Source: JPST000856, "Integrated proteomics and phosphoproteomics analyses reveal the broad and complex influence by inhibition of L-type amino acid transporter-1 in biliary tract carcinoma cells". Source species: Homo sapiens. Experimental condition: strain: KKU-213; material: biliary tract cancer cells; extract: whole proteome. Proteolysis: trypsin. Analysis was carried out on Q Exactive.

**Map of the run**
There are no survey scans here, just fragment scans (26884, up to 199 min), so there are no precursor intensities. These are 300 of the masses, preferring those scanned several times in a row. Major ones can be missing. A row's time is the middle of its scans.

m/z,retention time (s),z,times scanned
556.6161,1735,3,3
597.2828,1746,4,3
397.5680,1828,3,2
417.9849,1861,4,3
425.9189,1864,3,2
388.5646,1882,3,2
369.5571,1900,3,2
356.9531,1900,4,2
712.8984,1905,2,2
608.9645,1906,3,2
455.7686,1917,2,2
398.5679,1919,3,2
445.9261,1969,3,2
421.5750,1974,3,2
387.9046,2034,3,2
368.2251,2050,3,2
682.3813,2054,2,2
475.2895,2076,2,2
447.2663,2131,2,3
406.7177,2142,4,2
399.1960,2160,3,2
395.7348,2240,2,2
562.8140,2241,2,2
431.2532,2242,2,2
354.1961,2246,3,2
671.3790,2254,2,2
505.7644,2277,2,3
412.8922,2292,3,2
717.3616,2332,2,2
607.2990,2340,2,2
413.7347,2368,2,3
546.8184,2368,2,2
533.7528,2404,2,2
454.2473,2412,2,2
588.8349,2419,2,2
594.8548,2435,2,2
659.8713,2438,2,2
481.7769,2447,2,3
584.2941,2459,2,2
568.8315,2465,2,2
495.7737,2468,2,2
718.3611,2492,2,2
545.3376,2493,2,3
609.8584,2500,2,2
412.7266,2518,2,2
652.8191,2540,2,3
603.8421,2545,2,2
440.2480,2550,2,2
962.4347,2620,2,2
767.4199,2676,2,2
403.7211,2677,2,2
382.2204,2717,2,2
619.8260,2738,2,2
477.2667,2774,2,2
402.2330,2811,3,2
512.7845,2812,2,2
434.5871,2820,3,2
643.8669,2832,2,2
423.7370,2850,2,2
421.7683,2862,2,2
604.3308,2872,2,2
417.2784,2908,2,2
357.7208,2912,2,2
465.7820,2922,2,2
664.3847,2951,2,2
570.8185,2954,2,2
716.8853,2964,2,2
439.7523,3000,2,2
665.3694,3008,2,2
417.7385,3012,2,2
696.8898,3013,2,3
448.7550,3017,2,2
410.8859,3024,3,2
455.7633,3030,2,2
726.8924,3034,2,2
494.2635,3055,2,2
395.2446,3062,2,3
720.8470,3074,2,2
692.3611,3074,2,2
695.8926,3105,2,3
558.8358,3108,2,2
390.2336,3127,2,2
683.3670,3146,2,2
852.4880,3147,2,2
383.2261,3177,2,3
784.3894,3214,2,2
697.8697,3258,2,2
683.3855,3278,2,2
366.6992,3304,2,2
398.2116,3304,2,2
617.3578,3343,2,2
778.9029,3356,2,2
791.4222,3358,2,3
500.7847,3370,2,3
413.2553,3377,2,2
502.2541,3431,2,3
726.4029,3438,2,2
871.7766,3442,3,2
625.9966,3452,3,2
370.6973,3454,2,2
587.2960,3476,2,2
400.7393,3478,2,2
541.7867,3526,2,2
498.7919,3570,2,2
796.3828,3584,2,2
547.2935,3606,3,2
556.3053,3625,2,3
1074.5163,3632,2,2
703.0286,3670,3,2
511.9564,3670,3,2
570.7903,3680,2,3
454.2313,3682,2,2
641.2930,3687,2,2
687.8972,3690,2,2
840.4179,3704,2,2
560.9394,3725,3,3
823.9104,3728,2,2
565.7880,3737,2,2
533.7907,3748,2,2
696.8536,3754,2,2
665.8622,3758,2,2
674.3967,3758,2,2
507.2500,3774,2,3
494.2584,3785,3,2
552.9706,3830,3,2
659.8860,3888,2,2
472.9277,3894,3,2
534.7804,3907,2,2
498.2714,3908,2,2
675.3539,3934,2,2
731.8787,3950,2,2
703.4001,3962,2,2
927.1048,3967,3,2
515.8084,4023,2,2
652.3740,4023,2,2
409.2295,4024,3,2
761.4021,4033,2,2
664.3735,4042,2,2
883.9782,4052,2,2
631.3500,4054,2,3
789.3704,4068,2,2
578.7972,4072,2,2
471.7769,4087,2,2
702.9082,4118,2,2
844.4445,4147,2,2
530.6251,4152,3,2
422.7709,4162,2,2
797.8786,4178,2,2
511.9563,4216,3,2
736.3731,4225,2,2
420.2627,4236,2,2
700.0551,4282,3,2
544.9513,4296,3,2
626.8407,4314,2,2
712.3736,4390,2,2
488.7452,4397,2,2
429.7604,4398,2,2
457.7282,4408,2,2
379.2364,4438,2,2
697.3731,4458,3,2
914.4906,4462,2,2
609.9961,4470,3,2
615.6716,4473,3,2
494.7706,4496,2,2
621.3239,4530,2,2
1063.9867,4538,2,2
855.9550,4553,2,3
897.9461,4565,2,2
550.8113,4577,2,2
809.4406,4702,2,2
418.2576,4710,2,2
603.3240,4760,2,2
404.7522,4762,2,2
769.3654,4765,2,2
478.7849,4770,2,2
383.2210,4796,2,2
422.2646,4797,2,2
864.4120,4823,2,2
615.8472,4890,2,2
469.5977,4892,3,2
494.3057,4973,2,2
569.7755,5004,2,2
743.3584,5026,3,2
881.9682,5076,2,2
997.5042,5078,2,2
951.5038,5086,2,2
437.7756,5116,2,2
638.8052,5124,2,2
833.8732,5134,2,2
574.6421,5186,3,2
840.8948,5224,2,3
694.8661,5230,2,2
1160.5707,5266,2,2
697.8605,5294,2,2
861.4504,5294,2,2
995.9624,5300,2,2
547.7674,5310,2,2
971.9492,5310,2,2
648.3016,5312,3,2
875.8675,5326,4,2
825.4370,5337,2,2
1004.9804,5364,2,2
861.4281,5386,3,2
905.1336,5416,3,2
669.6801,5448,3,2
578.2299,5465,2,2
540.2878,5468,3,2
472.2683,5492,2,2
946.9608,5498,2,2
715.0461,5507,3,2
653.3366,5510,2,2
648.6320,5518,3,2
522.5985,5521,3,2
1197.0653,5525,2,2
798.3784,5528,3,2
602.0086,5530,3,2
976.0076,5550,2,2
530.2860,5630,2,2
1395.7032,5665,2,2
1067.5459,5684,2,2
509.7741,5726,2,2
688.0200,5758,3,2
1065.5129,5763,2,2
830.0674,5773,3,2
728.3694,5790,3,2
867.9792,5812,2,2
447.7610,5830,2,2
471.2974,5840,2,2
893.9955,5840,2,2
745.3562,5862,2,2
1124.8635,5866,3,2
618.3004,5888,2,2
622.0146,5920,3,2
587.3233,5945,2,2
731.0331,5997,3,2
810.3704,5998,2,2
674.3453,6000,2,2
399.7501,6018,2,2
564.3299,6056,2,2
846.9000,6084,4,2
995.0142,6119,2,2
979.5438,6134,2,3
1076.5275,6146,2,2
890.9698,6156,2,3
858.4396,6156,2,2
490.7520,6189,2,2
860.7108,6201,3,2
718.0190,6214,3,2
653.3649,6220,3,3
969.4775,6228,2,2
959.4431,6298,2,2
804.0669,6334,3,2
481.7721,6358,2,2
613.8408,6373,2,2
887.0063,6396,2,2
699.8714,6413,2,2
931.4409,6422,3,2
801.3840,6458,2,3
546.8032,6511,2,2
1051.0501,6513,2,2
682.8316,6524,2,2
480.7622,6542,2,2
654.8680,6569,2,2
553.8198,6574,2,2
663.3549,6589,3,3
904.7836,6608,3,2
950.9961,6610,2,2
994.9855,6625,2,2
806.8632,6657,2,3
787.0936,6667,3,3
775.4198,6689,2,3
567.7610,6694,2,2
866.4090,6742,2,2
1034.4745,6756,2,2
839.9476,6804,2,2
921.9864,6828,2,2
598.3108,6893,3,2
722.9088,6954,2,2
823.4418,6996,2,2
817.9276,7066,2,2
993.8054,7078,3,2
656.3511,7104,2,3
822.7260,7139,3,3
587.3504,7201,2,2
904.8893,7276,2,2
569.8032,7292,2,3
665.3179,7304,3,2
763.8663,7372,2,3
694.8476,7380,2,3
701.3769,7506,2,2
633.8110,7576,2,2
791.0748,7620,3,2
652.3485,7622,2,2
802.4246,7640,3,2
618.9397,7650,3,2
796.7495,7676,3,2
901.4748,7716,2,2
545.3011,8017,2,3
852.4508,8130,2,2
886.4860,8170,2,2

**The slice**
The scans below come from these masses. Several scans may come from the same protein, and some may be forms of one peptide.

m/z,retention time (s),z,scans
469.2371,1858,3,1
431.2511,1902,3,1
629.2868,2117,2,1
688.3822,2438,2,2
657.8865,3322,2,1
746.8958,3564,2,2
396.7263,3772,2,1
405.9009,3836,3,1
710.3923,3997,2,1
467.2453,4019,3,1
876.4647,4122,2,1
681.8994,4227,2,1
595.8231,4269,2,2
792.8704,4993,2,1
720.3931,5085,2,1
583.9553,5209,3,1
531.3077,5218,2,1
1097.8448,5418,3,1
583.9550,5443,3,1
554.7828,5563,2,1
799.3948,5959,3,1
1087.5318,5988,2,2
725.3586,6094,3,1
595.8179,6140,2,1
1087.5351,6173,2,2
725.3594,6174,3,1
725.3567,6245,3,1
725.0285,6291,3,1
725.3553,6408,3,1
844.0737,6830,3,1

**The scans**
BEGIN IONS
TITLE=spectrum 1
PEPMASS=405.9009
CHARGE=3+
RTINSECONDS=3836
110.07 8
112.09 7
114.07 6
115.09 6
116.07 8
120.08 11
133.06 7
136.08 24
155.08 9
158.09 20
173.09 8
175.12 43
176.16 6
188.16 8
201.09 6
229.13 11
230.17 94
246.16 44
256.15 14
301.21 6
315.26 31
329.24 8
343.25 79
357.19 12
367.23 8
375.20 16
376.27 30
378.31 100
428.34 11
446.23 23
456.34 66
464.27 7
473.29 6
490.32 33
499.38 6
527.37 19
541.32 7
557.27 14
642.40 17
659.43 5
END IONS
Fragment annotation:
* 175.12 = y1
* 246.16 = y2
* 375.20 = y3
* 446.23 = y4
* 343.25 = b1
* 456.34 = b2
* 527.37 = b3
* 642.40 = b4
* 158.09 = y1-NH3
* 229.13 = y2-NH3
* 357.19 = y3-H2O
* 557.27 = y5-NH3
* 315.26 = a1
* 428.34 = a2
* 499.38 = a3
* 173.09 = int(AE-CO)
* 201.09 = int(AE)
* 112.09 = imm(R-NH3)
* 230.17 = whole tag
ID: (tmt)-LLADQAEAR, confident, 99%

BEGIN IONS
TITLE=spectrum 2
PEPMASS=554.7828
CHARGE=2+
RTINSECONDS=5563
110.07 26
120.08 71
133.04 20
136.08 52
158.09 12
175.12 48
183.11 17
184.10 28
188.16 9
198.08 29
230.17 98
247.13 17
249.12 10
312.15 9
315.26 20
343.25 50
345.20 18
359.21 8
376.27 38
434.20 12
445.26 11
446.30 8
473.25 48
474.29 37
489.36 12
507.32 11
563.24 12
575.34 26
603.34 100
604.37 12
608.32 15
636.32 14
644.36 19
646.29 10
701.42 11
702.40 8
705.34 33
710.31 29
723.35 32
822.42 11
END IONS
Fragment annotation: no assignments
ID: no confident match

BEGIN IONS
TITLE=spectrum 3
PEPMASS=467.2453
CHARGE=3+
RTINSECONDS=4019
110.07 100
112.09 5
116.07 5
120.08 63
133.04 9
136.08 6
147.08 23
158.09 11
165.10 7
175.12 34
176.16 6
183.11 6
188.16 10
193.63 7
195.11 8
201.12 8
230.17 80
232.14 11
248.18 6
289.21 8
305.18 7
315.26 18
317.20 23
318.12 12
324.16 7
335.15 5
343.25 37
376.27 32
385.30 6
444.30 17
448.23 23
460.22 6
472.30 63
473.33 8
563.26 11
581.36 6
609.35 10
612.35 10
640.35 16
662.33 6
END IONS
Fragment annotation:
* 175.12 = y1
* 335.15 = y2
* 448.23 = y3
* 563.26 = y4
* 662.33 = y5
* 343.25 = b1
* 472.30 = b2
* 609.35 = b3
* 305.18 = b3²⁺
* 158.09 = y1-NH3
* 318.12 = y2-NH3
* 315.26 = a1
* 444.30 = a2
* 581.36 = a3
* 110.07 = imm(H)
* 112.09 = imm(R-NH3)
* 133.04 = imm(C(cam))
* 230.17 = whole tag
ID: (tmt)-LEHEVDLC(cam)R, confident, 99%

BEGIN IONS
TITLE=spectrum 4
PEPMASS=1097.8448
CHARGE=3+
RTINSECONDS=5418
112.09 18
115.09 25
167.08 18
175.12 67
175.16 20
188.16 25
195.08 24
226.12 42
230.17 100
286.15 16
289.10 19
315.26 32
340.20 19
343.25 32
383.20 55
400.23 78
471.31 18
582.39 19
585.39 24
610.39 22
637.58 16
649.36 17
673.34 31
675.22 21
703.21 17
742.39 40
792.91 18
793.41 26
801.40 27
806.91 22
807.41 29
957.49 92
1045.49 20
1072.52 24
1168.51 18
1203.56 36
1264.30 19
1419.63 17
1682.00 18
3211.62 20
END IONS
Fragment annotation:
* 175.12 = y1
* 400.23 = y3
* 673.34 = y5
* 801.40 = y6
* 957.49 = y8
* 1072.52 = y9
* 1203.56 = y10
* 1419.63 = y12
* 343.25 = b1
* 471.31 = b2
* 649.36 = b9²⁺
* 742.39 = b11²⁺
* 806.91 = b12²⁺
* 286.15 = y2-NH3
* 383.20 = y3-NH3
* 610.39 = b3-NH3
* 315.26 = a1
* 226.12 = int(PQ)
* 289.10 = int(QC(cam))
* 112.09 = imm(R-NH3)
* 230.17 = whole tag
* 807.41 = b12²⁺ 13C
ID: (tmt)-IQRPNTTQEGEEMETDMDGVQC(cam)IPQR, confident, 99%

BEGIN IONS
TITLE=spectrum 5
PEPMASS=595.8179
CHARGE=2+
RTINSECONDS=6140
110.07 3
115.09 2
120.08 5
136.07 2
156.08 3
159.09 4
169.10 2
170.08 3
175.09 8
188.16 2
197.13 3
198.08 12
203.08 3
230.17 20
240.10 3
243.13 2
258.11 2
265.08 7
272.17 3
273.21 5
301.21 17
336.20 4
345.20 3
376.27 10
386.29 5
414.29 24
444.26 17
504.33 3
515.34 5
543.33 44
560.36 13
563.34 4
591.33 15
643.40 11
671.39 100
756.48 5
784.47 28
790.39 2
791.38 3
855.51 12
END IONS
Fragment annotation:
* 265.08 = y2
* 301.21 = b1
* 414.29 = b2
* 543.33 = b3
* 671.39 = b4
* 784.47 = b5
* 855.51 = b6
* 273.21 = a1
* 386.29 = a2
* 515.34 = a3
* 643.40 = a4
* 756.48 = a5
* 175.09 = int(AM-CO)
* 203.08 = int(AM)
* 240.10 = int(EQ-H2O)
* 243.13 = int(IE)
* 258.11 = int(EQ)
* 230.17 = whole tag
ID: (tmt)-AIEQLAAMD, confident, 99%

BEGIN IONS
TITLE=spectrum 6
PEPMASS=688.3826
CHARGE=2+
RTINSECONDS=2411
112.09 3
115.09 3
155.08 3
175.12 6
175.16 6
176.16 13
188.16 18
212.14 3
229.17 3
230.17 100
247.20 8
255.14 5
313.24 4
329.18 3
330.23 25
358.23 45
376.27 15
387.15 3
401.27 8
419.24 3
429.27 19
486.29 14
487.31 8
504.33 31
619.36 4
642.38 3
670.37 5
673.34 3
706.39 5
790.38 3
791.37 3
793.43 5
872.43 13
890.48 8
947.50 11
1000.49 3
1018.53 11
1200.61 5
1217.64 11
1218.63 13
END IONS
Fragment annotation:
* 376.27 = y1
* 504.33 = y2
* 619.36 = y3
* 706.39 = y4
* 793.43 = y5
* 890.48 = y6
* 947.50 = y7
* 1018.53 = y8
* 358.23 = b1
* 429.27 = b2
* 486.29 = b3
* 670.37 = b5
* 872.43 = b7
* 1000.49 = b8
* 487.31 = y2-NH3
* 330.23 = a1
* 401.27 = a2
* 642.38 = a5
* 155.08 = int(GP)
* 387.15 = int(PSSD)
* 230.17 = whole tag
ID: (tmt)-QAGPSSDQK(tmt), confident, 99%

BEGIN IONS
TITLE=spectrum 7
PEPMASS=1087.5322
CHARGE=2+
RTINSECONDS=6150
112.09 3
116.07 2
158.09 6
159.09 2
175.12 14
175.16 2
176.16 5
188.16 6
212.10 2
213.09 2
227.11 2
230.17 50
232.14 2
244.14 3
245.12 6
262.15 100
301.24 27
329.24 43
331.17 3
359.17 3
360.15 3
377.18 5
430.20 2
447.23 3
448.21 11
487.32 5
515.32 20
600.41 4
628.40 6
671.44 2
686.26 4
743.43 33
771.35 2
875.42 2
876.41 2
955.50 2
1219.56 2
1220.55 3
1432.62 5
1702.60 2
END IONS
Fragment annotation:
* 175.12 = y1
* 262.15 = y2
* 377.18 = y3
* 448.21 = y4
* 875.42 = y8
* 1219.56 = y11
* 329.24 = b1
* 515.32 = b2
* 628.40 = b3
* 743.43 = b4
* 955.50 = b6
* 158.09 = y1-NH3
* 244.14 = y2-H2O
* 245.12 = y2-NH3
* 359.17 = y3-H2O
* 360.15 = y3-NH3
* 430.20 = y4-H2O
* 301.24 = a1
* 487.32 = a2
* 600.41 = a3
* 213.09 = int(DP)
* 686.26 = int(PN(deam)ETNE)
* 112.09 = imm(R-NH3)
* 159.09 = imm(W)
* 230.17 = whole tag
* 1220.55 = y11 13C
ID: (tmt)-VWLDPN(deam)ETNEIANAN(deam)SR, probable, 90%

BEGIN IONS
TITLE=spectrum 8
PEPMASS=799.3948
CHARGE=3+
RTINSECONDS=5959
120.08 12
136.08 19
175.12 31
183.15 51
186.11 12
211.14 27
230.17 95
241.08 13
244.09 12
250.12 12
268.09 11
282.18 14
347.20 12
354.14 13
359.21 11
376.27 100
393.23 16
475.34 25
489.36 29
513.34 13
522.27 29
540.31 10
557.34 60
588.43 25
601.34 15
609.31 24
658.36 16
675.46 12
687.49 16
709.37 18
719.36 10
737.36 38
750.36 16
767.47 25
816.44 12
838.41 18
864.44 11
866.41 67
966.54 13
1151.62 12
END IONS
Fragment annotation:
* 376.27 = y1
* 513.34 = y2
* 359.21 = b1
* 601.34 = b3
* 658.36 = b4
* 230.17 = whole tag
ID: (tmt)-ELEGWEPDDDPIEEHK(tmt), probable, 90%

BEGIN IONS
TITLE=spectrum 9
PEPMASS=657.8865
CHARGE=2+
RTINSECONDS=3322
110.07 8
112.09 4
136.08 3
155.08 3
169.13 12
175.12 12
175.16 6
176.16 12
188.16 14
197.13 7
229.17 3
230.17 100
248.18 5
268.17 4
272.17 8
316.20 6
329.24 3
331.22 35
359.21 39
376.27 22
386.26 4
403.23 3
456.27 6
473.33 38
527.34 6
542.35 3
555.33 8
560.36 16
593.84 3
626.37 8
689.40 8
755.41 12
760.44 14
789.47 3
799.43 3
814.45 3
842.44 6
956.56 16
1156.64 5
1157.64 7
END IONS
Fragment annotation:
* 376.27 = y1
* 473.33 = y2
* 560.36 = y3
* 689.40 = y4
* 760.44 = y5
* 956.56 = y7
* 359.21 = b1
* 456.27 = b2
* 555.33 = b3
* 626.37 = b4
* 755.41 = b5
* 842.44 = b6
* 542.35 = y3-H2O
* 331.22 = a1
* 527.34 = a3
* 814.45 = a6
* 169.13 = int(PV-CO)
* 197.13 = int(PV)
* 268.17 = int(PVA)
* 230.17 = whole tag
ID: (tmt)-EPVAESPK(tmt), confident, 99%

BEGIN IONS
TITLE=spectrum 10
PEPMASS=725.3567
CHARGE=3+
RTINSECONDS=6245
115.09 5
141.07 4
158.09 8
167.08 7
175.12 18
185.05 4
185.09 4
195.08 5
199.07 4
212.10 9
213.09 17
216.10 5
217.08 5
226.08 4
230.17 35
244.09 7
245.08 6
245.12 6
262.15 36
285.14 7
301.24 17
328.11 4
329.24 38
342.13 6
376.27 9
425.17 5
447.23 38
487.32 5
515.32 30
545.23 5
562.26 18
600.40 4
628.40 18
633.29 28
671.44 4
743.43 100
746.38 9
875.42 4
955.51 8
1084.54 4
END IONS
Same neutral mass as scan 7, in a different charge state, but 2 min later. A modification may sit on another residue here, which would move the fragments between the two sites. The peaks in common include scan 7's b1, b2, b3, b4, b6, y1, y2 and y8.
Fragment annotation:
* 175.12 = y1
* 262.15 = y2
* 447.23 = y4
* 562.26 = y5
* 633.29 = y6
* 746.38 = y7
* 875.42 = y8
* 329.24 = b1
* 515.32 = b2
* 628.40 = b3
* 743.43 = b4
* 955.51 = b6
* 1084.54 = b7
* 158.09 = y1-NH3
* 245.12 = y2-NH3
* 545.23 = y5-NH3
* 301.24 = a1
* 487.32 = a2
* 600.40 = a3
* 185.09 = int(DP-CO)
* 213.09 = int(DP)
* 216.10 = int(TN)
* 217.08 = int(N(deam)E-CO)
* 226.08 = int(NE-H2O)
* 244.09 = int(NE)
* 245.08 = int(N(deam)E)
* 328.11 = int(DPN(deam))
* 342.13 = int(PN(deam)E)
* 230.17 = whole tag
ID: (tmt)-VWLDPN(deam)ETNEIAN(deam)ANSR, possible, 60% / (tmt)-VWLDPN(deam)ETNEIANAN(deam)SR, unlikely, 35%
Localization is not certain.

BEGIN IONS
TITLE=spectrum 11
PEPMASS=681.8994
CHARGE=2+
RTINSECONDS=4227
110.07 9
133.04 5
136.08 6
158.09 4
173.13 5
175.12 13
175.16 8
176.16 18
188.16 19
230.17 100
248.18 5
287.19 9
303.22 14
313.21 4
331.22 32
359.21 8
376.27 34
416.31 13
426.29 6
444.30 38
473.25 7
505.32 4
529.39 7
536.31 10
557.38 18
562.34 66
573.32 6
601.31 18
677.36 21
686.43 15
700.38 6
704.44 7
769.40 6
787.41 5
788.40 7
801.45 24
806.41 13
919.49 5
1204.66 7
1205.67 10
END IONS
Fragment annotation:
* 376.27 = y1
* 505.32 = y2
* 562.34 = y3
* 677.36 = y4
* 806.41 = y5
* 919.49 = y6
* 331.22 = b1
* 444.30 = b2
* 557.38 = b3
* 686.43 = b4
* 801.45 = b5
* 788.40 = y5-H2O
* 426.29 = b2-H2O
* 303.22 = a1
* 416.31 = a2
* 529.39 = a3
* 230.17 = whole tag
ID: (tmt)-TLIEN(deam)GEK(tmt), confident, 99%

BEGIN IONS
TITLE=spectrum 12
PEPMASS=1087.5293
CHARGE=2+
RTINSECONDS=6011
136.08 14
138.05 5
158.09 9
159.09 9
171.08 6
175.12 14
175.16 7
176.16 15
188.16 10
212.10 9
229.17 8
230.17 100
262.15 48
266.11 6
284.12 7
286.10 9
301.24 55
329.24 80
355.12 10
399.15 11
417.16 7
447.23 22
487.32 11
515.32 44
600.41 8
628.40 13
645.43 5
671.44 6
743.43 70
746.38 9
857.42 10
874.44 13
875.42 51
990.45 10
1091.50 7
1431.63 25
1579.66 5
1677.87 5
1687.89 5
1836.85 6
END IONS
Same precursor as scan 7, but 2 min earlier. A modification may sit on another residue here, which would move the fragments between the two sites. Recurring here: scan 7's b1, b2, b3, b4, y1, y2 and y8.
Fragment annotation:
* 175.12 = y1
* 262.15 = y2
* 447.23 = y4
* 746.38 = y7
* 875.42 = y8
* 990.45 = y9
* 1091.50 = y10
* 1431.63 = y13
* 329.24 = b1
* 515.32 = b2
* 628.40 = b3
* 743.43 = b4
* 158.09 = y1-NH3
* 857.42 = y8-H2O
* 301.24 = a1
* 487.32 = a2
* 600.41 = a3
* 212.10 = int(PN)
* 159.09 = imm(W)
* 230.17 = whole tag
ID: (tmt)-VWLDPNETN(deam)EIAN(deam)ANSR, probable, 85% / (tmt)-VWLDPNETN(deam)EIANAN(deam)SR, unlikely, 15%
Localization is not certain.

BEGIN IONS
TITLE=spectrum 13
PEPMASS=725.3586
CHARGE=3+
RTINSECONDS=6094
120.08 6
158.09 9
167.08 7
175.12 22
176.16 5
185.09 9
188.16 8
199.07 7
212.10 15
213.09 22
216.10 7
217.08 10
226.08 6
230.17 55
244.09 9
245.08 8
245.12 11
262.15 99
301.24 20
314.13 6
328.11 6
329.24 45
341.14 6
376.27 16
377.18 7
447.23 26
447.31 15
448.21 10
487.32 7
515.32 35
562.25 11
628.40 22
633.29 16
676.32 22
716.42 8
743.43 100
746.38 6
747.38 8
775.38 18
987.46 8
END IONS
Same neutral mass as scan 7, in a different charge state. The peaks in common include that scan's b1, b2, b3, b4, y1, y2, y3 and y4.
Fragment annotation:
* 175.12 = y1
* 262.15 = y2
* 377.18 = y3
* 448.21 = y4
* 562.25 = y5
* 633.29 = y6
* 746.38 = y7
* 329.24 = b1
* 515.32 = b2
* 628.40 = b3
* 743.43 = b4
* 158.09 = y1-NH3
* 245.12 = y2-NH3
* 216.10 = y4-NH3²⁺
* 301.24 = a1
* 487.32 = a2
* 185.09 = int(DP-CO)
* 213.09 = int(DP)
* 217.08 = int(N(deam)E-CO)
* 226.08 = int(NE-H2O)
* 244.09 = int(NE)
* 245.08 = int(N(deam)E)
* 328.11 = int(DPN(deam))
* 230.17 = whole tag
ID: (tmt)-VWLDPN(deam)ETNEIANAN(deam)SR, possible, 55% / (tmt)-VWLDPNETN(deam)EIANAN(deam)SR, possible, 45%
Localization is not certain.

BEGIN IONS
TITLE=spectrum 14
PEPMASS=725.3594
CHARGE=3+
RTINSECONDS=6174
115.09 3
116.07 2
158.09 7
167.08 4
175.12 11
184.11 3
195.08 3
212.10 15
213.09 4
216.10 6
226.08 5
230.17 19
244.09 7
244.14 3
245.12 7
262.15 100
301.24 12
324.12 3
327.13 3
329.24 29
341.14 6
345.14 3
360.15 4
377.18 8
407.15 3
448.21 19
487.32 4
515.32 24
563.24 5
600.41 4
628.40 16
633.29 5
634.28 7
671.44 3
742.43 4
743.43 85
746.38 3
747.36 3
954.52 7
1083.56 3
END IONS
The same neutral mass as scan 7, at another charge and at about the same time. A modification may sit on another residue here, which would move the fragments between the two sites. Recurring here: that scan's b1, b2, b3, b4, y1, y2, y3 and y4.
Fragment annotation:
* 175.12 = y1
* 262.15 = y2
* 377.18 = y3
* 448.21 = y4
* 563.24 = y5
* 634.28 = y6
* 747.36 = y7
* 329.24 = b1
* 515.32 = b2
* 628.40 = b3
* 743.43 = b4
* 954.52 = b6
* 1083.56 = b7
* 158.09 = y1-NH3
* 244.14 = y2-H2O
* 245.12 = y2-NH3
* 360.15 = y3-NH3
* 216.10 = y4-NH3²⁺
* 301.24 = a1
* 487.32 = a2
* 600.41 = a3
* 184.11 = int(PN-CO)
* 212.10 = int(PN)
* 213.09 = int(DP)
* 226.08 = int(NE-H2O)
* 244.09 = int(NE)
* 327.13 = int(DPN)
* 341.14 = int(PNE)
* 345.14 = int(NET)
* 230.17 = whole tag
ID: (tmt)-VWLDPNETNEIAN(deam)AN(deam)SR, confident, 98%

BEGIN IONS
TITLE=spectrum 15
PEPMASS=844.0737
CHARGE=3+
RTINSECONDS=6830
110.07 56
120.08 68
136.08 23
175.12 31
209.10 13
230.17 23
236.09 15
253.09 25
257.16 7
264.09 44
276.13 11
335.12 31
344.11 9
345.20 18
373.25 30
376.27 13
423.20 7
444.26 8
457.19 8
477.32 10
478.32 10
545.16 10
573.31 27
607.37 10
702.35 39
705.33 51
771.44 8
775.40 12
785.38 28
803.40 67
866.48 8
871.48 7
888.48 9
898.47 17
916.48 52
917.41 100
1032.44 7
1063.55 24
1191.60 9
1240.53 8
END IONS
Fragment annotation:
* 175.12 = y1
* 373.25 = y3
* 705.33 = y6
* 917.41 = y8
* 1032.44 = y9
* 1240.53 = y11
* 345.20 = b1
* 444.26 = b2
* 573.31 = b3
* 702.35 = b4
* 803.40 = b5
* 916.48 = b6
* 1063.55 = b7
* 1191.60 = b8
* 257.16 = y2-NH3
* 785.38 = b5-H2O
* 898.47 = b6-H2O
* 775.40 = a5
* 888.48 = a6
* 209.10 = int(AH)
* 253.09 = int(HD)
* 276.13 = int(FQ)
* 423.20 = int(VAHD)
* 545.16 = int(PDC(cam)GD)
* 110.07 = imm(H)
* 120.08 = imm(F)
* 230.17 = whole tag
ID: (tmt)-DVEETLFQVAHDPDC(cam)GDVVR, confident, 99%

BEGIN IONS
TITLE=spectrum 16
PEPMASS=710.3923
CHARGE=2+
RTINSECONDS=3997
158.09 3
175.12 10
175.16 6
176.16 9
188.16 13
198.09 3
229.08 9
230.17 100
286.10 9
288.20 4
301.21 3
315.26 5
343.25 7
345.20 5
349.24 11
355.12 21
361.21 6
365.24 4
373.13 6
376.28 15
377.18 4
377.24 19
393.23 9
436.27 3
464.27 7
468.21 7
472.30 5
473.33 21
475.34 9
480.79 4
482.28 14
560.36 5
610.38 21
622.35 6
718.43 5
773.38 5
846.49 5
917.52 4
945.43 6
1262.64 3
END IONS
Fragment annotation:
* 376.28 = y1
* 475.34 = y2
* 343.25 = b1
* 472.30 = b2
* 773.38 = b5
* 945.43 = b7
* 315.26 = a1
* 230.17 = whole tag
ID: (tmt)-LEGEDGDVK(tmt), probable, 90%

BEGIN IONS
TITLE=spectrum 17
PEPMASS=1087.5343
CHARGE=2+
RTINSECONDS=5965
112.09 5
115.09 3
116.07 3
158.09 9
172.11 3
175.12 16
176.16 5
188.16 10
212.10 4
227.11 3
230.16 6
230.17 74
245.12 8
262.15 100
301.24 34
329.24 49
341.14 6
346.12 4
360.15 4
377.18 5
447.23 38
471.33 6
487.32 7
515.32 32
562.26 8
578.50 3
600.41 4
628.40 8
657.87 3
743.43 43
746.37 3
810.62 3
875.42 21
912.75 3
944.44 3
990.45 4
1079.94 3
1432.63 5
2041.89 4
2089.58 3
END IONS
The same neutral mass as scan 14, in a different charge state, but 3 min earlier. A modification may sit on another residue here, which would move the fragments between the two sites. Recurring here: scan 14's b1, b2, b3, b4, y1, y2 and y3.
Fragment annotation:
* 175.12 = y1
* 262.15 = y2
* 377.18 = y3
* 562.26 = y5
* 746.37 = y7
* 875.42 = y8
* 990.45 = y9
* 329.24 = b1
* 515.32 = b2
* 628.40 = b3
* 743.43 = b4
* 158.09 = y1-NH3
* 245.12 = y2-NH3
* 360.15 = y3-NH3
* 301.24 = a1
* 487.32 = a2
* 600.41 = a3
* 212.10 = int(PN)
* 341.14 = int(PNE)
* 346.12 = int(ETN(deam))
* 112.09 = imm(R-NH3)
* 230.17 = whole tag
ID: (tmt)-VWLDPNETN(deam)EIANAN(deam)SR, confident, 98%

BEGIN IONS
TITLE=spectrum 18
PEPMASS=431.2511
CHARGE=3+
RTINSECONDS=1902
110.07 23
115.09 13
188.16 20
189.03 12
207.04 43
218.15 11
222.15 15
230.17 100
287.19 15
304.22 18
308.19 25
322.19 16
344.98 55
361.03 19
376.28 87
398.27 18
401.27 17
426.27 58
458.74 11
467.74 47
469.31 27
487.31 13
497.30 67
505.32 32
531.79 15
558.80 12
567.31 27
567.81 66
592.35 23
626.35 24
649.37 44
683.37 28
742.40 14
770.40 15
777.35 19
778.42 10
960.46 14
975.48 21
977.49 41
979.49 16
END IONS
Fragment annotation:
* 376.28 = y1
* 505.32 = y2
* 592.35 = y3
* 649.37 = y4
* 778.42 = y5
* 287.19 = b1
* 222.15 = b2²⁺
* 322.19 = b4²⁺
* 458.74 = b7²⁺
* 487.31 = y2-H2O
* 426.27 = b2-NH3
* 497.30 = b3-NH3
* 626.35 = b4-NH3
* 683.37 = b5-NH3
* 770.40 = b6-NH3
* 230.17 = whole tag
ID: (tmt)-GRAEGSEK(tmt), confident, 99%

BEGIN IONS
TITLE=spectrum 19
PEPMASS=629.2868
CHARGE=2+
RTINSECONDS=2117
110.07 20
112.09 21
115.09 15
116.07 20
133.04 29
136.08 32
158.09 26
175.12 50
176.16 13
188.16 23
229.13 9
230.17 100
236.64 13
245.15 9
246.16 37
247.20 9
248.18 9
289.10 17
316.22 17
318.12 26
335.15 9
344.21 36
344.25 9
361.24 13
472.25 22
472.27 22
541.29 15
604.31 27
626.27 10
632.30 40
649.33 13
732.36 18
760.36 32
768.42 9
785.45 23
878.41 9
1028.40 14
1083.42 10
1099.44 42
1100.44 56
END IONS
Fragment annotation:
* 175.12 = y1
* 335.15 = y2
* 626.27 = y4
* 344.21 = b1
* 472.27 = b2
* 632.30 = b3
* 760.36 = b4
* 158.09 = y1-NH3
* 318.12 = y2-NH3
* 316.22 = a1
* 604.31 = a3
* 732.36 = a4
* 112.09 = imm(R-NH3)
* 133.04 = imm(C(cam))
* 136.08 = imm(Y)
* 230.17 = whole tag
ID: (tmt)-NQC(cam)QYC(cam)R, confident, 99%

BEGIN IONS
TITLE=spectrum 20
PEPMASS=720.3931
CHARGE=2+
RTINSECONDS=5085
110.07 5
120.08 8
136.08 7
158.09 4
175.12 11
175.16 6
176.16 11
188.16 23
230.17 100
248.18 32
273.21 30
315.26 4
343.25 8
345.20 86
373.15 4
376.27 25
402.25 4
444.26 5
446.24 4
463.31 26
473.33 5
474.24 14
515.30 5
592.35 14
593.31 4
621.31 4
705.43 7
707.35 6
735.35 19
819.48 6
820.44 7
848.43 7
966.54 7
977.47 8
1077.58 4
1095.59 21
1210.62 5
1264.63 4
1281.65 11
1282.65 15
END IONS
Fragment annotation:
* 376.27 = y1
* 463.31 = y2
* 592.35 = y3
* 705.43 = y4
* 819.48 = y5
* 966.54 = y6
* 1095.59 = y7
* 345.20 = b1
* 474.24 = b2
* 621.31 = b3
* 735.35 = b4
* 848.43 = b5
* 977.47 = b6
* 1077.58 = y7-H2O
* 446.24 = a2
* 593.31 = a3
* 707.35 = a4
* 820.44 = a5
* 120.08 = imm(F)
* 230.17 = whole tag
ID: (tmt)-N(deam)EFNLESK(tmt), confident, 99%

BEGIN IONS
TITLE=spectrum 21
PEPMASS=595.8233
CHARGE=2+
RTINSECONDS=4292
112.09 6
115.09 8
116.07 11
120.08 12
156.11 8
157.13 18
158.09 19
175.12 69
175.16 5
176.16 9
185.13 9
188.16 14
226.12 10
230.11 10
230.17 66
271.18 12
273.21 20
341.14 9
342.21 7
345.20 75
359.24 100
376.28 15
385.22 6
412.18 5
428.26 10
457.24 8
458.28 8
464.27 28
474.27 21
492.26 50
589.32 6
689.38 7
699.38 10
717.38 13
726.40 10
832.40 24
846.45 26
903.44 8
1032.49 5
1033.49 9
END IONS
Fragment annotation:
* 175.12 = y1
* 359.24 = y3
* 474.27 = y4
* 699.38 = y6
* 846.45 = y7
* 345.20 = b1
* 492.26 = b2
* 589.32 = b3
* 717.38 = b4
* 832.40 = b5
* 903.44 = b6
* 158.09 = y1-NH3
* 271.18 = y2-NH3
* 342.21 = y3-NH3
* 457.24 = y4-NH3
* 464.27 = a2
* 689.38 = a4
* 157.13 = int(AI-CO)
* 185.13 = int(AI)
* 226.12 = int(PQ)
* 341.14 = int(PQN(deam))
* 412.18 = int(PQN(deam)A)
* 112.09 = imm(R-NH3)
* 120.08 = imm(F)
* 230.17 = whole tag
ID: (tmt)-DFPQN(deam)AIR, confident, 99%

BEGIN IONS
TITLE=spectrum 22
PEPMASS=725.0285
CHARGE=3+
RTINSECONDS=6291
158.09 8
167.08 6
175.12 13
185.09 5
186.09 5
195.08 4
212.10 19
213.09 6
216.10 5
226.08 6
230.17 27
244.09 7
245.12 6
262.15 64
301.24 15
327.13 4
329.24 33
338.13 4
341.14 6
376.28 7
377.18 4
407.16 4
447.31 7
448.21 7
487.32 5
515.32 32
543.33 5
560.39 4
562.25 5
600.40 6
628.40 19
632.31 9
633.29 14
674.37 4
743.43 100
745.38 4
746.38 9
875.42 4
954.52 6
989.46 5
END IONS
Against scan 12, the neutral mass is about 0.98 Da lighter. Shared peaks include scan 12's b1, b2, b3, b4, y1, y2, y7 and y8. Moved by the same mass: scan 12's y9 to 989.46.
Fragment annotation:
* 175.12 = y1
* 262.15 = y2
* 377.18 = y3
* 448.21 = y4
* 562.25 = y5
* 633.29 = y6
* 746.38 = y7
* 875.42 = y8
* 989.46 = y9
* 329.24 = b1
* 515.32 = b2
* 628.40 = b3
* 743.43 = b4
* 954.52 = b6
* 158.09 = y1-NH3
* 245.12 = y2-NH3
* 216.10 = y4-NH3²⁺
* 301.24 = a1
* 487.32 = a2
* 600.40 = a3
* 185.09 = int(DP-CO)
* 186.09 = int(AN)
* 212.10 = int(PN)
* 213.09 = int(DP)
* 226.08 = int(NE-H2O)
* 244.09 = int(NE)
* 327.13 = int(DPN)
* 341.14 = int(PNE)
* 230.17 = whole tag
ID: (tmt)-VWLDPNETNEIANAN(deam)SR, confident, 99%

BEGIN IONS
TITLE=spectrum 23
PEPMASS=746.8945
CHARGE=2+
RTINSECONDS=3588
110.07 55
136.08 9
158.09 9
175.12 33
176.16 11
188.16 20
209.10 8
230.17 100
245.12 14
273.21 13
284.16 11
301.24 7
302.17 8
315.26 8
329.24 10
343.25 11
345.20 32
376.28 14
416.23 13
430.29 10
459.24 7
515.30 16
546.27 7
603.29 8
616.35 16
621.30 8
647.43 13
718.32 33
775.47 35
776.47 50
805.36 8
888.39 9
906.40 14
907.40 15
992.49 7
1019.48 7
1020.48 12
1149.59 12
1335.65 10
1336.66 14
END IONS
Fragment annotation:
* 175.12 = y1
* 775.47 = y7
* 345.20 = b1
* 459.24 = b3
* 546.27 = b4
* 603.29 = b5
* 718.32 = b6
* 805.36 = b7
* 906.40 = b8
* 1019.48 = b9
* 158.09 = y1-NH3
* 245.12 = y2-NH3
* 888.39 = b8-H2O
* 284.16 = int(STI-H2O)
* 302.17 = int(STI)
* 230.17 = whole tag
* 907.40 = b8 13C
ID: (tmt)-DGGSGN(deam)STIIVSR, confident, 99%

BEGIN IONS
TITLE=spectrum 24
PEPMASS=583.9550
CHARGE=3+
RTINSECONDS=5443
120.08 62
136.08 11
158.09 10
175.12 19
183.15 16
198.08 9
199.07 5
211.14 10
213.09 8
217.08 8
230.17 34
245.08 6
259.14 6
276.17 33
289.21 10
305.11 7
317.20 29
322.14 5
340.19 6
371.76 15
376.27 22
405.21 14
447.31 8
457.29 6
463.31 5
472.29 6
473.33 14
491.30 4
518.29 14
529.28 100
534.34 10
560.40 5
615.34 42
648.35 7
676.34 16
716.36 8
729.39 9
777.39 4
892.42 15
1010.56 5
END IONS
Fragment annotation:
* 175.12 = y1
* 276.17 = y2
* 405.21 = y3
* 518.29 = y4
* 615.34 = y5
* 729.39 = y6
* 317.20 = b1
* 529.28 = b3
* 676.34 = b4
* 777.39 = b5
* 892.42 = b6
* 158.09 = y1-NH3
* 259.14 = y2-NH3
* 289.21 = a1
* 648.35 = a4
* 183.15 = int(PL-CO)
* 199.07 = int(TN(deam)-H2O)
* 211.14 = int(PL)
* 213.09 = int(PD)
* 217.08 = int(TN(deam))
* 245.08 = int(N(deam)E)
* 340.19 = int(PLE)
* 120.08 = imm(F)
* 230.17 = whole tag
ID: (tmt)-SPDFTN(deam)ENPLETR, confident, 99%

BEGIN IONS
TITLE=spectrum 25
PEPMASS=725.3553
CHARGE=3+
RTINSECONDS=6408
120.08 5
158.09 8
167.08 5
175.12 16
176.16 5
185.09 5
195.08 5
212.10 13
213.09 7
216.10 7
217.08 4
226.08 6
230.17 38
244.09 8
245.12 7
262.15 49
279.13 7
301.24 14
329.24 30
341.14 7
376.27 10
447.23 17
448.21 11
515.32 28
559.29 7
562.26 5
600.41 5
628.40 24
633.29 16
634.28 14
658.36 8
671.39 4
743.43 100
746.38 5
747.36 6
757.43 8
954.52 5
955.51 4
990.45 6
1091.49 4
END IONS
The same neutral mass as scan 12, in a different charge state, but 7 min later. A modification may sit on another residue here, which would move the fragments between the two sites. The peaks in common include scan 12's b2, b3, b4, y1, y2, y7, y9 and y10.
Fragment annotation:
* 175.12 = y1
* 262.15 = y2
* 448.21 = y4
* 562.26 = y5
* 633.29 = y6
* 746.38 = y7
* 990.45 = y9
* 1091.49 = y10
* 329.24 = b1
* 515.32 = b2
* 628.40 = b3
* 743.43 = b4
* 954.52 = b6
* 158.09 = y1-NH3
* 245.12 = y2-NH3
* 216.10 = y4-NH3²⁺
* 301.24 = a1
* 600.41 = a3
* 185.09 = int(DP-CO)
* 212.10 = int(PN)
* 213.09 = int(DP)
* 217.08 = int(TN(deam))
* 226.08 = int(NE-H2O)
* 244.09 = int(NE)
* 341.14 = int(PNE)
* 230.17 = whole tag
ID: (tmt)-VWLDPNETN(deam)EIANAN(deam)SR, likely, 75% / (tmt)-VWLDPNETN(deam)EIAN(deam)ANSR, unlikely, 15% / (tmt)-VWLDPNETNEIAN(deam)AN(deam)SR, unlikely, 5%
Localization is not certain.

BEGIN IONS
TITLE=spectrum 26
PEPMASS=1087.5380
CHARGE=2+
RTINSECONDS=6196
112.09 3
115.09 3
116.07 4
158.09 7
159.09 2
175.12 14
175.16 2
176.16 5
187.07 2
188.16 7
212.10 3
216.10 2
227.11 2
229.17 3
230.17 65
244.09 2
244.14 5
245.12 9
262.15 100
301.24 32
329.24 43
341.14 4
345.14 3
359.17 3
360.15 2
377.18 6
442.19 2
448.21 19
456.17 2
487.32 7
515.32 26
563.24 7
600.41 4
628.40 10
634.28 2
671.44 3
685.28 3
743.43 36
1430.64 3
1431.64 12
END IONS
Same neutral mass as scan 14, in a different charge state and at about the same time. The peaks in common include scan 14's b3, b4, y1, y2, y3, y4, y5 and y6.
Fragment annotation:
* 175.12 = y1
* 262.15 = y2
* 377.18 = y3
* 448.21 = y4
* 563.24 = y5
* 634.28 = y6
* 1431.64 = y13
* 329.24 = b1
* 515.32 = b2
* 628.40 = b3
* 743.43 = b4
* 158.09 = y1-NH3
* 244.14 = y2-H2O
* 245.12 = y2-NH3
* 359.17 = y3-H2O
* 360.15 = y3-NH3
* 301.24 = a1
* 487.32 = a2
* 600.41 = a3
* 187.07 = int(AN(deam))
* 212.10 = int(PN)
* 216.10 = int(TN)
* 244.09 = int(NE)
* 341.14 = int(PNE)
* 345.14 = int(NET)
* 442.19 = int(PNET)
* 456.17 = int(DPNE)
* 685.28 = int(PNETNE)
* 112.09 = imm(R-NH3)
* 159.09 = imm(W)
* 230.17 = whole tag
ID: (tmt)-VWLDPNETNEIAN(deam)AN(deam)SR, probable, 90%

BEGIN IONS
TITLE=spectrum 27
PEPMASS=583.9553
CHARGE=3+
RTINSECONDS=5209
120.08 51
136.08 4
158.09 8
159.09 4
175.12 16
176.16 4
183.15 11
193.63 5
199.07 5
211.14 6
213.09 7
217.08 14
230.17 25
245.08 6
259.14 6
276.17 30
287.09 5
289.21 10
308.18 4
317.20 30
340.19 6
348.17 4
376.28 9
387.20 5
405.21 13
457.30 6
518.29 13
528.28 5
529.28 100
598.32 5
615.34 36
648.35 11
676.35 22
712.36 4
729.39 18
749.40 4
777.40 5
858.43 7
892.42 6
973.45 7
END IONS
The same precursor as scan 24, but 4 min earlier. Recurring here: scan 24's b5, b6, y1, y2, y3, y4, y5 and y6.
Fragment annotation:
* 175.12 = y1
* 276.17 = y2
* 405.21 = y3
* 518.29 = y4
* 615.34 = y5
* 308.18 = y5²⁺
* 729.39 = y6
* 858.43 = y7
* 973.45 = y8
* 317.20 = b1
* 529.28 = b3
* 676.35 = b4
* 777.40 = b5
* 892.42 = b6
* 158.09 = y1-NH3
* 259.14 = y2-NH3
* 387.20 = y3-H2O
* 598.32 = y5-NH3
* 712.36 = y6-NH3
* 289.21 = a1
* 648.35 = a4
* 749.40 = a5
* 183.15 = int(PL-CO)
* 199.07 = int(TN(deam)-H2O)
* 211.14 = int(PL)
* 213.09 = int(PD)
* 217.08 = int(TN(deam))
* 245.08 = int(N(deam)E)
* 340.19 = int(PLE)
* 120.08 = imm(F)
* 230.17 = whole tag
ID: (tmt)-SPDFTN(deam)ENPLETR, confident, 99%

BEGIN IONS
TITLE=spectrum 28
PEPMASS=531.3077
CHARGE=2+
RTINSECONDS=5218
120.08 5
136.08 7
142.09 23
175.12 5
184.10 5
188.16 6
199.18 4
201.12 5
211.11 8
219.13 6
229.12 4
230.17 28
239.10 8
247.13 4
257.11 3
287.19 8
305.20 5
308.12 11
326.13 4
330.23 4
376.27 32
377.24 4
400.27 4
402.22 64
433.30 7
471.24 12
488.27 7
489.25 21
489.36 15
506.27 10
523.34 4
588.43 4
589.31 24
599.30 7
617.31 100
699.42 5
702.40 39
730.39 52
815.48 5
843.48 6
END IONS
Fragment annotation:
* 219.13 = y2
* 287.19 = b1
* 402.22 = b2
* 489.25 = b3
* 617.31 = b4
* 730.39 = b5
* 843.48 = b6
* 201.12 = y2-H2O
* 471.24 = b3-H2O
* 599.30 = b4-H2O
* 589.31 = a4
* 702.40 = a5
* 815.48 = a6
* 230.17 = whole tag
ID: (tmt)-GN(deam)SQLLLS, confident, 99%

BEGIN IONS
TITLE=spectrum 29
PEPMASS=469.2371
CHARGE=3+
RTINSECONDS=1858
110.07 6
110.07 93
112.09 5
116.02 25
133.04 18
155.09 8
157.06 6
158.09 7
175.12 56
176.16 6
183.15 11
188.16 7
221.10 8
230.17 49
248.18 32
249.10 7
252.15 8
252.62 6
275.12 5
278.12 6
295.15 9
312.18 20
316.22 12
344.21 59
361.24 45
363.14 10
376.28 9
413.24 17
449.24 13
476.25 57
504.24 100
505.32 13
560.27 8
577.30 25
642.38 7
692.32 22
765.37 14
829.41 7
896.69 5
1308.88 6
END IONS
Fragment annotation:
* 175.12 = y1
* 312.18 = y2
* 449.24 = y3
* 577.30 = y4
* 692.32 = y5
* 344.21 = b1
* 504.24 = b2
* 829.41 = b5
* 158.09 = y1-NH3
* 295.15 = y2-NH3
* 560.27 = y4-NH3
* 316.22 = a1
* 476.25 = a2
* 275.12 = int(HH)
* 110.07 = imm(H)
* 112.09 = imm(R-NH3)
* 133.04 = imm(C(cam))
* 230.17 = whole tag
ID: (tmt)-NC(cam)PIDQHHR, confident, 99%

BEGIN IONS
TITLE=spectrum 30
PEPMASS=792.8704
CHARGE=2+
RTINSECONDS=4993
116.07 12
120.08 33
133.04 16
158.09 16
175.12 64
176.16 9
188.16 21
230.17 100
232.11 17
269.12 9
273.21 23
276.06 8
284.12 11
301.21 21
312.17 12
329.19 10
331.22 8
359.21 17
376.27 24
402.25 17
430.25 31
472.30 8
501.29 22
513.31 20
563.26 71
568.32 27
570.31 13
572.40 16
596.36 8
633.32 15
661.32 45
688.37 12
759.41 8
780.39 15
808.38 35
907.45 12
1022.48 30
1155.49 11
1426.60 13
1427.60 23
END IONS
Fragment annotation:
* 175.12 = y1
* 563.26 = y4
* 1155.49 = y9
* 301.21 = b1
* 430.25 = b2
* 501.29 = b3
* 661.32 = b4
* 808.38 = b5
* 907.45 = b6
* 1022.48 = b7
* 158.09 = y1-NH3
* 273.21 = a1
* 402.25 = a2
* 633.32 = a4
* 780.39 = a5
* 276.06 = int(N(deam)C(cam))
* 120.08 = imm(F)
* 133.04 = imm(C(cam))
* 230.17 = whole tag
ID: (tmt)-AEAC(cam)FVN(deam)C(cam)VER, confident, 99%

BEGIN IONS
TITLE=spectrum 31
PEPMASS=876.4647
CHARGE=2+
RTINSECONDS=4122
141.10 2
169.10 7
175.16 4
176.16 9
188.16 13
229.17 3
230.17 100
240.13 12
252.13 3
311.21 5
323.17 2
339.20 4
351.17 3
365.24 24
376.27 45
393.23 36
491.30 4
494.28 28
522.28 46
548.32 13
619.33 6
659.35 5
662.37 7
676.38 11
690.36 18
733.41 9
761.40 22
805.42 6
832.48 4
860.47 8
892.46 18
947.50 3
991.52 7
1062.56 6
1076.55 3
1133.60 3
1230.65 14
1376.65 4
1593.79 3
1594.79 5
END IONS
Fragment annotation:
* 376.27 = y1
* 491.30 = y2
* 548.32 = y3
* 676.38 = y4
* 805.42 = y5
* 892.46 = y6
* 991.52 = y7
* 1062.56 = y8
* 1133.60 = y9
* 1230.65 = y10
* 393.23 = b1
* 522.28 = b2
* 619.33 = b3
* 690.36 = b4
* 761.40 = b5
* 860.47 = b6
* 947.50 = b7
* 1076.55 = b8
* 1376.65 = b11
* 659.35 = y4-NH3
* 365.24 = a1
* 494.28 = a2
* 662.37 = a4
* 733.41 = a5
* 832.48 = a6
* 141.10 = int(PA-CO)
* 169.10 = int(PA)
* 240.13 = int(PAA)
* 339.20 = int(PAAV)
* 230.17 = whole tag
ID: (tmt)-YEPAAVSEQGDK(tmt), confident, 99%

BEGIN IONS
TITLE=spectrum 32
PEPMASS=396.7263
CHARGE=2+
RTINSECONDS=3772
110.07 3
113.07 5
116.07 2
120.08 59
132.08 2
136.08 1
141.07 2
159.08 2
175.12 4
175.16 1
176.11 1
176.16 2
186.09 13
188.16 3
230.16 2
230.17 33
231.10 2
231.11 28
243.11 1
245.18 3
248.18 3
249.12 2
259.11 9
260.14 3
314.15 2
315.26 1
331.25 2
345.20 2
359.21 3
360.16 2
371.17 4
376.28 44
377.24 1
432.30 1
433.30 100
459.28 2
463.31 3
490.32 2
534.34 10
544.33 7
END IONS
Fragment annotation: no assignments
ID: no confident match

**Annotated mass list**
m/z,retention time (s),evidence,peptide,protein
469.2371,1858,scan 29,(tmt)-NC(cam)PIDQHHR,NR2F1 (or a close relative)
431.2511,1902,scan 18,(tmt)-GRAEGSEK(tmt),LRRC47
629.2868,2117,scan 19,(tmt)-NQC(cam)QYC(cam)R,NR2F1 (or a close relative)
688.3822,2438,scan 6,(tmt)-QAGPSSDQK(tmt),TAMM41
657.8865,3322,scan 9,(tmt)-EPVAESPK(tmt),LENG8
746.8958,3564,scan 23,(tmt)-DGGSGN(deam)STIIVSR,HUWE1
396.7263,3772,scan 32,unlabelled,-
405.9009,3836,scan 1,(tmt)-LLADQAEAR,RPL19
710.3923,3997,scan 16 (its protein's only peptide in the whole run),(tmt)-LEGEDGDVK(tmt),LCOR (rests on one peptide)
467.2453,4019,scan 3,(tmt)-LEHEVDLC(cam)R,HUWE1
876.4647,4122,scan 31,(tmt)-YEPAAVSEQGDK(tmt),ATP1A1
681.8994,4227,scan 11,(tmt)-TLIEN(deam)GEK(tmt),NUP62
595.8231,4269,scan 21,(tmt)-DFPQN(deam)AIR,TMX1
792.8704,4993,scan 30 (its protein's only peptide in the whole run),(tmt)-AEAC(cam)FVN(deam)C(cam)VER,TIMM8A (rests on one peptide)
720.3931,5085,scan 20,(tmt)-N(deam)EFNLESK(tmt),RAB11B (or a close relative)
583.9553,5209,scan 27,(tmt)-SPDFTN(deam)ENPLETR,ATP1A1
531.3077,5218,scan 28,(tmt)-GN(deam)SQLLLS,NOP2
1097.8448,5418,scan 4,(tmt)-IQRPNTTQEGEEMETDMDGVQC(cam)IPQR,HUWE1
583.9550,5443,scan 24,(tmt)-SPDFTN(deam)ENPLETR,ATP1A1
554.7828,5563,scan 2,unlabelled,-
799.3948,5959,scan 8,(tmt)-ELEGWEPDDDPIEEHK(tmt),BIRC5
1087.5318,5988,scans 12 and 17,(tmt)-VWLDPNETN(deam)EIANAN(deam)SR,RPL19
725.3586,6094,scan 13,(tmt)-VWLDPN(deam)ETNEIANAN(deam)SR (site uncertain),RPL19
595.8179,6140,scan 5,(tmt)-AIEQLAAMD,BIRC5
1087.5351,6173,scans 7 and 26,(tmt)-VWLDPN(deam)ETNEIANAN(deam)SR,RPL19
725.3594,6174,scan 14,(tmt)-VWLDPNETNEIAN(deam)AN(deam)SR,RPL19
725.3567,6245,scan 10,(tmt)-VWLDPN(deam)ETNEIAN(deam)ANSR (site uncertain),RPL19
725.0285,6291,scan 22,(tmt)-VWLDPNETNEIANAN(deam)SR,RPL19
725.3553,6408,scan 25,(tmt)-VWLDPNETN(deam)EIANAN(deam)SR (site uncertain),RPL19
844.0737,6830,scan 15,(tmt)-DVEETLFQVAHDPDC(cam)GDVVR,TAMM41

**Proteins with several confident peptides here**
- Scans 1, 7, 10, 12, 13, 14, 17, 22, 25 and 26: 2 peptides of Large ribosomal subunit protein eL19 (RPL19, P84098). These scans cover residues 22-38 and 154-162 of its 196 residues.
- Scans 3, 4 and 23: 3 peptides of E3 ubiquitin-protein ligase HUWE1 (HUWE1, Q7Z6Z7). These scans cover residues 460-468, 479-504 and 2359-2371 of its 4374 residues.
- Scans 5 and 8: 2 peptides of Baculoviral IAP repeat-containing protein 5 (BIRC5, O15392). These scans cover residues 63-78 and 134-142 of its 142 residues.
- Scans 6 and 15: 2 peptides of Phosphatidate cytidylyltransferase, mitochondrial (TAMM41, Q96BW9). These scans cover residues 37-45 and 271-290 of its 452 residues.
- Scans 19 and 29: 2 peptides of COUP transcription factor 1 (NR2F1, P10589). These scans cover residues 127-142 of its 423 residues. Each could also come from a close relative.
- Scans 24, 27 and 31: 2 peptides of Sodium/potassium-transporting ATPase subunit alpha-1 (ATP1A1, P05023). These scans cover residues 10-21 and 228-240 of its 1023 residues.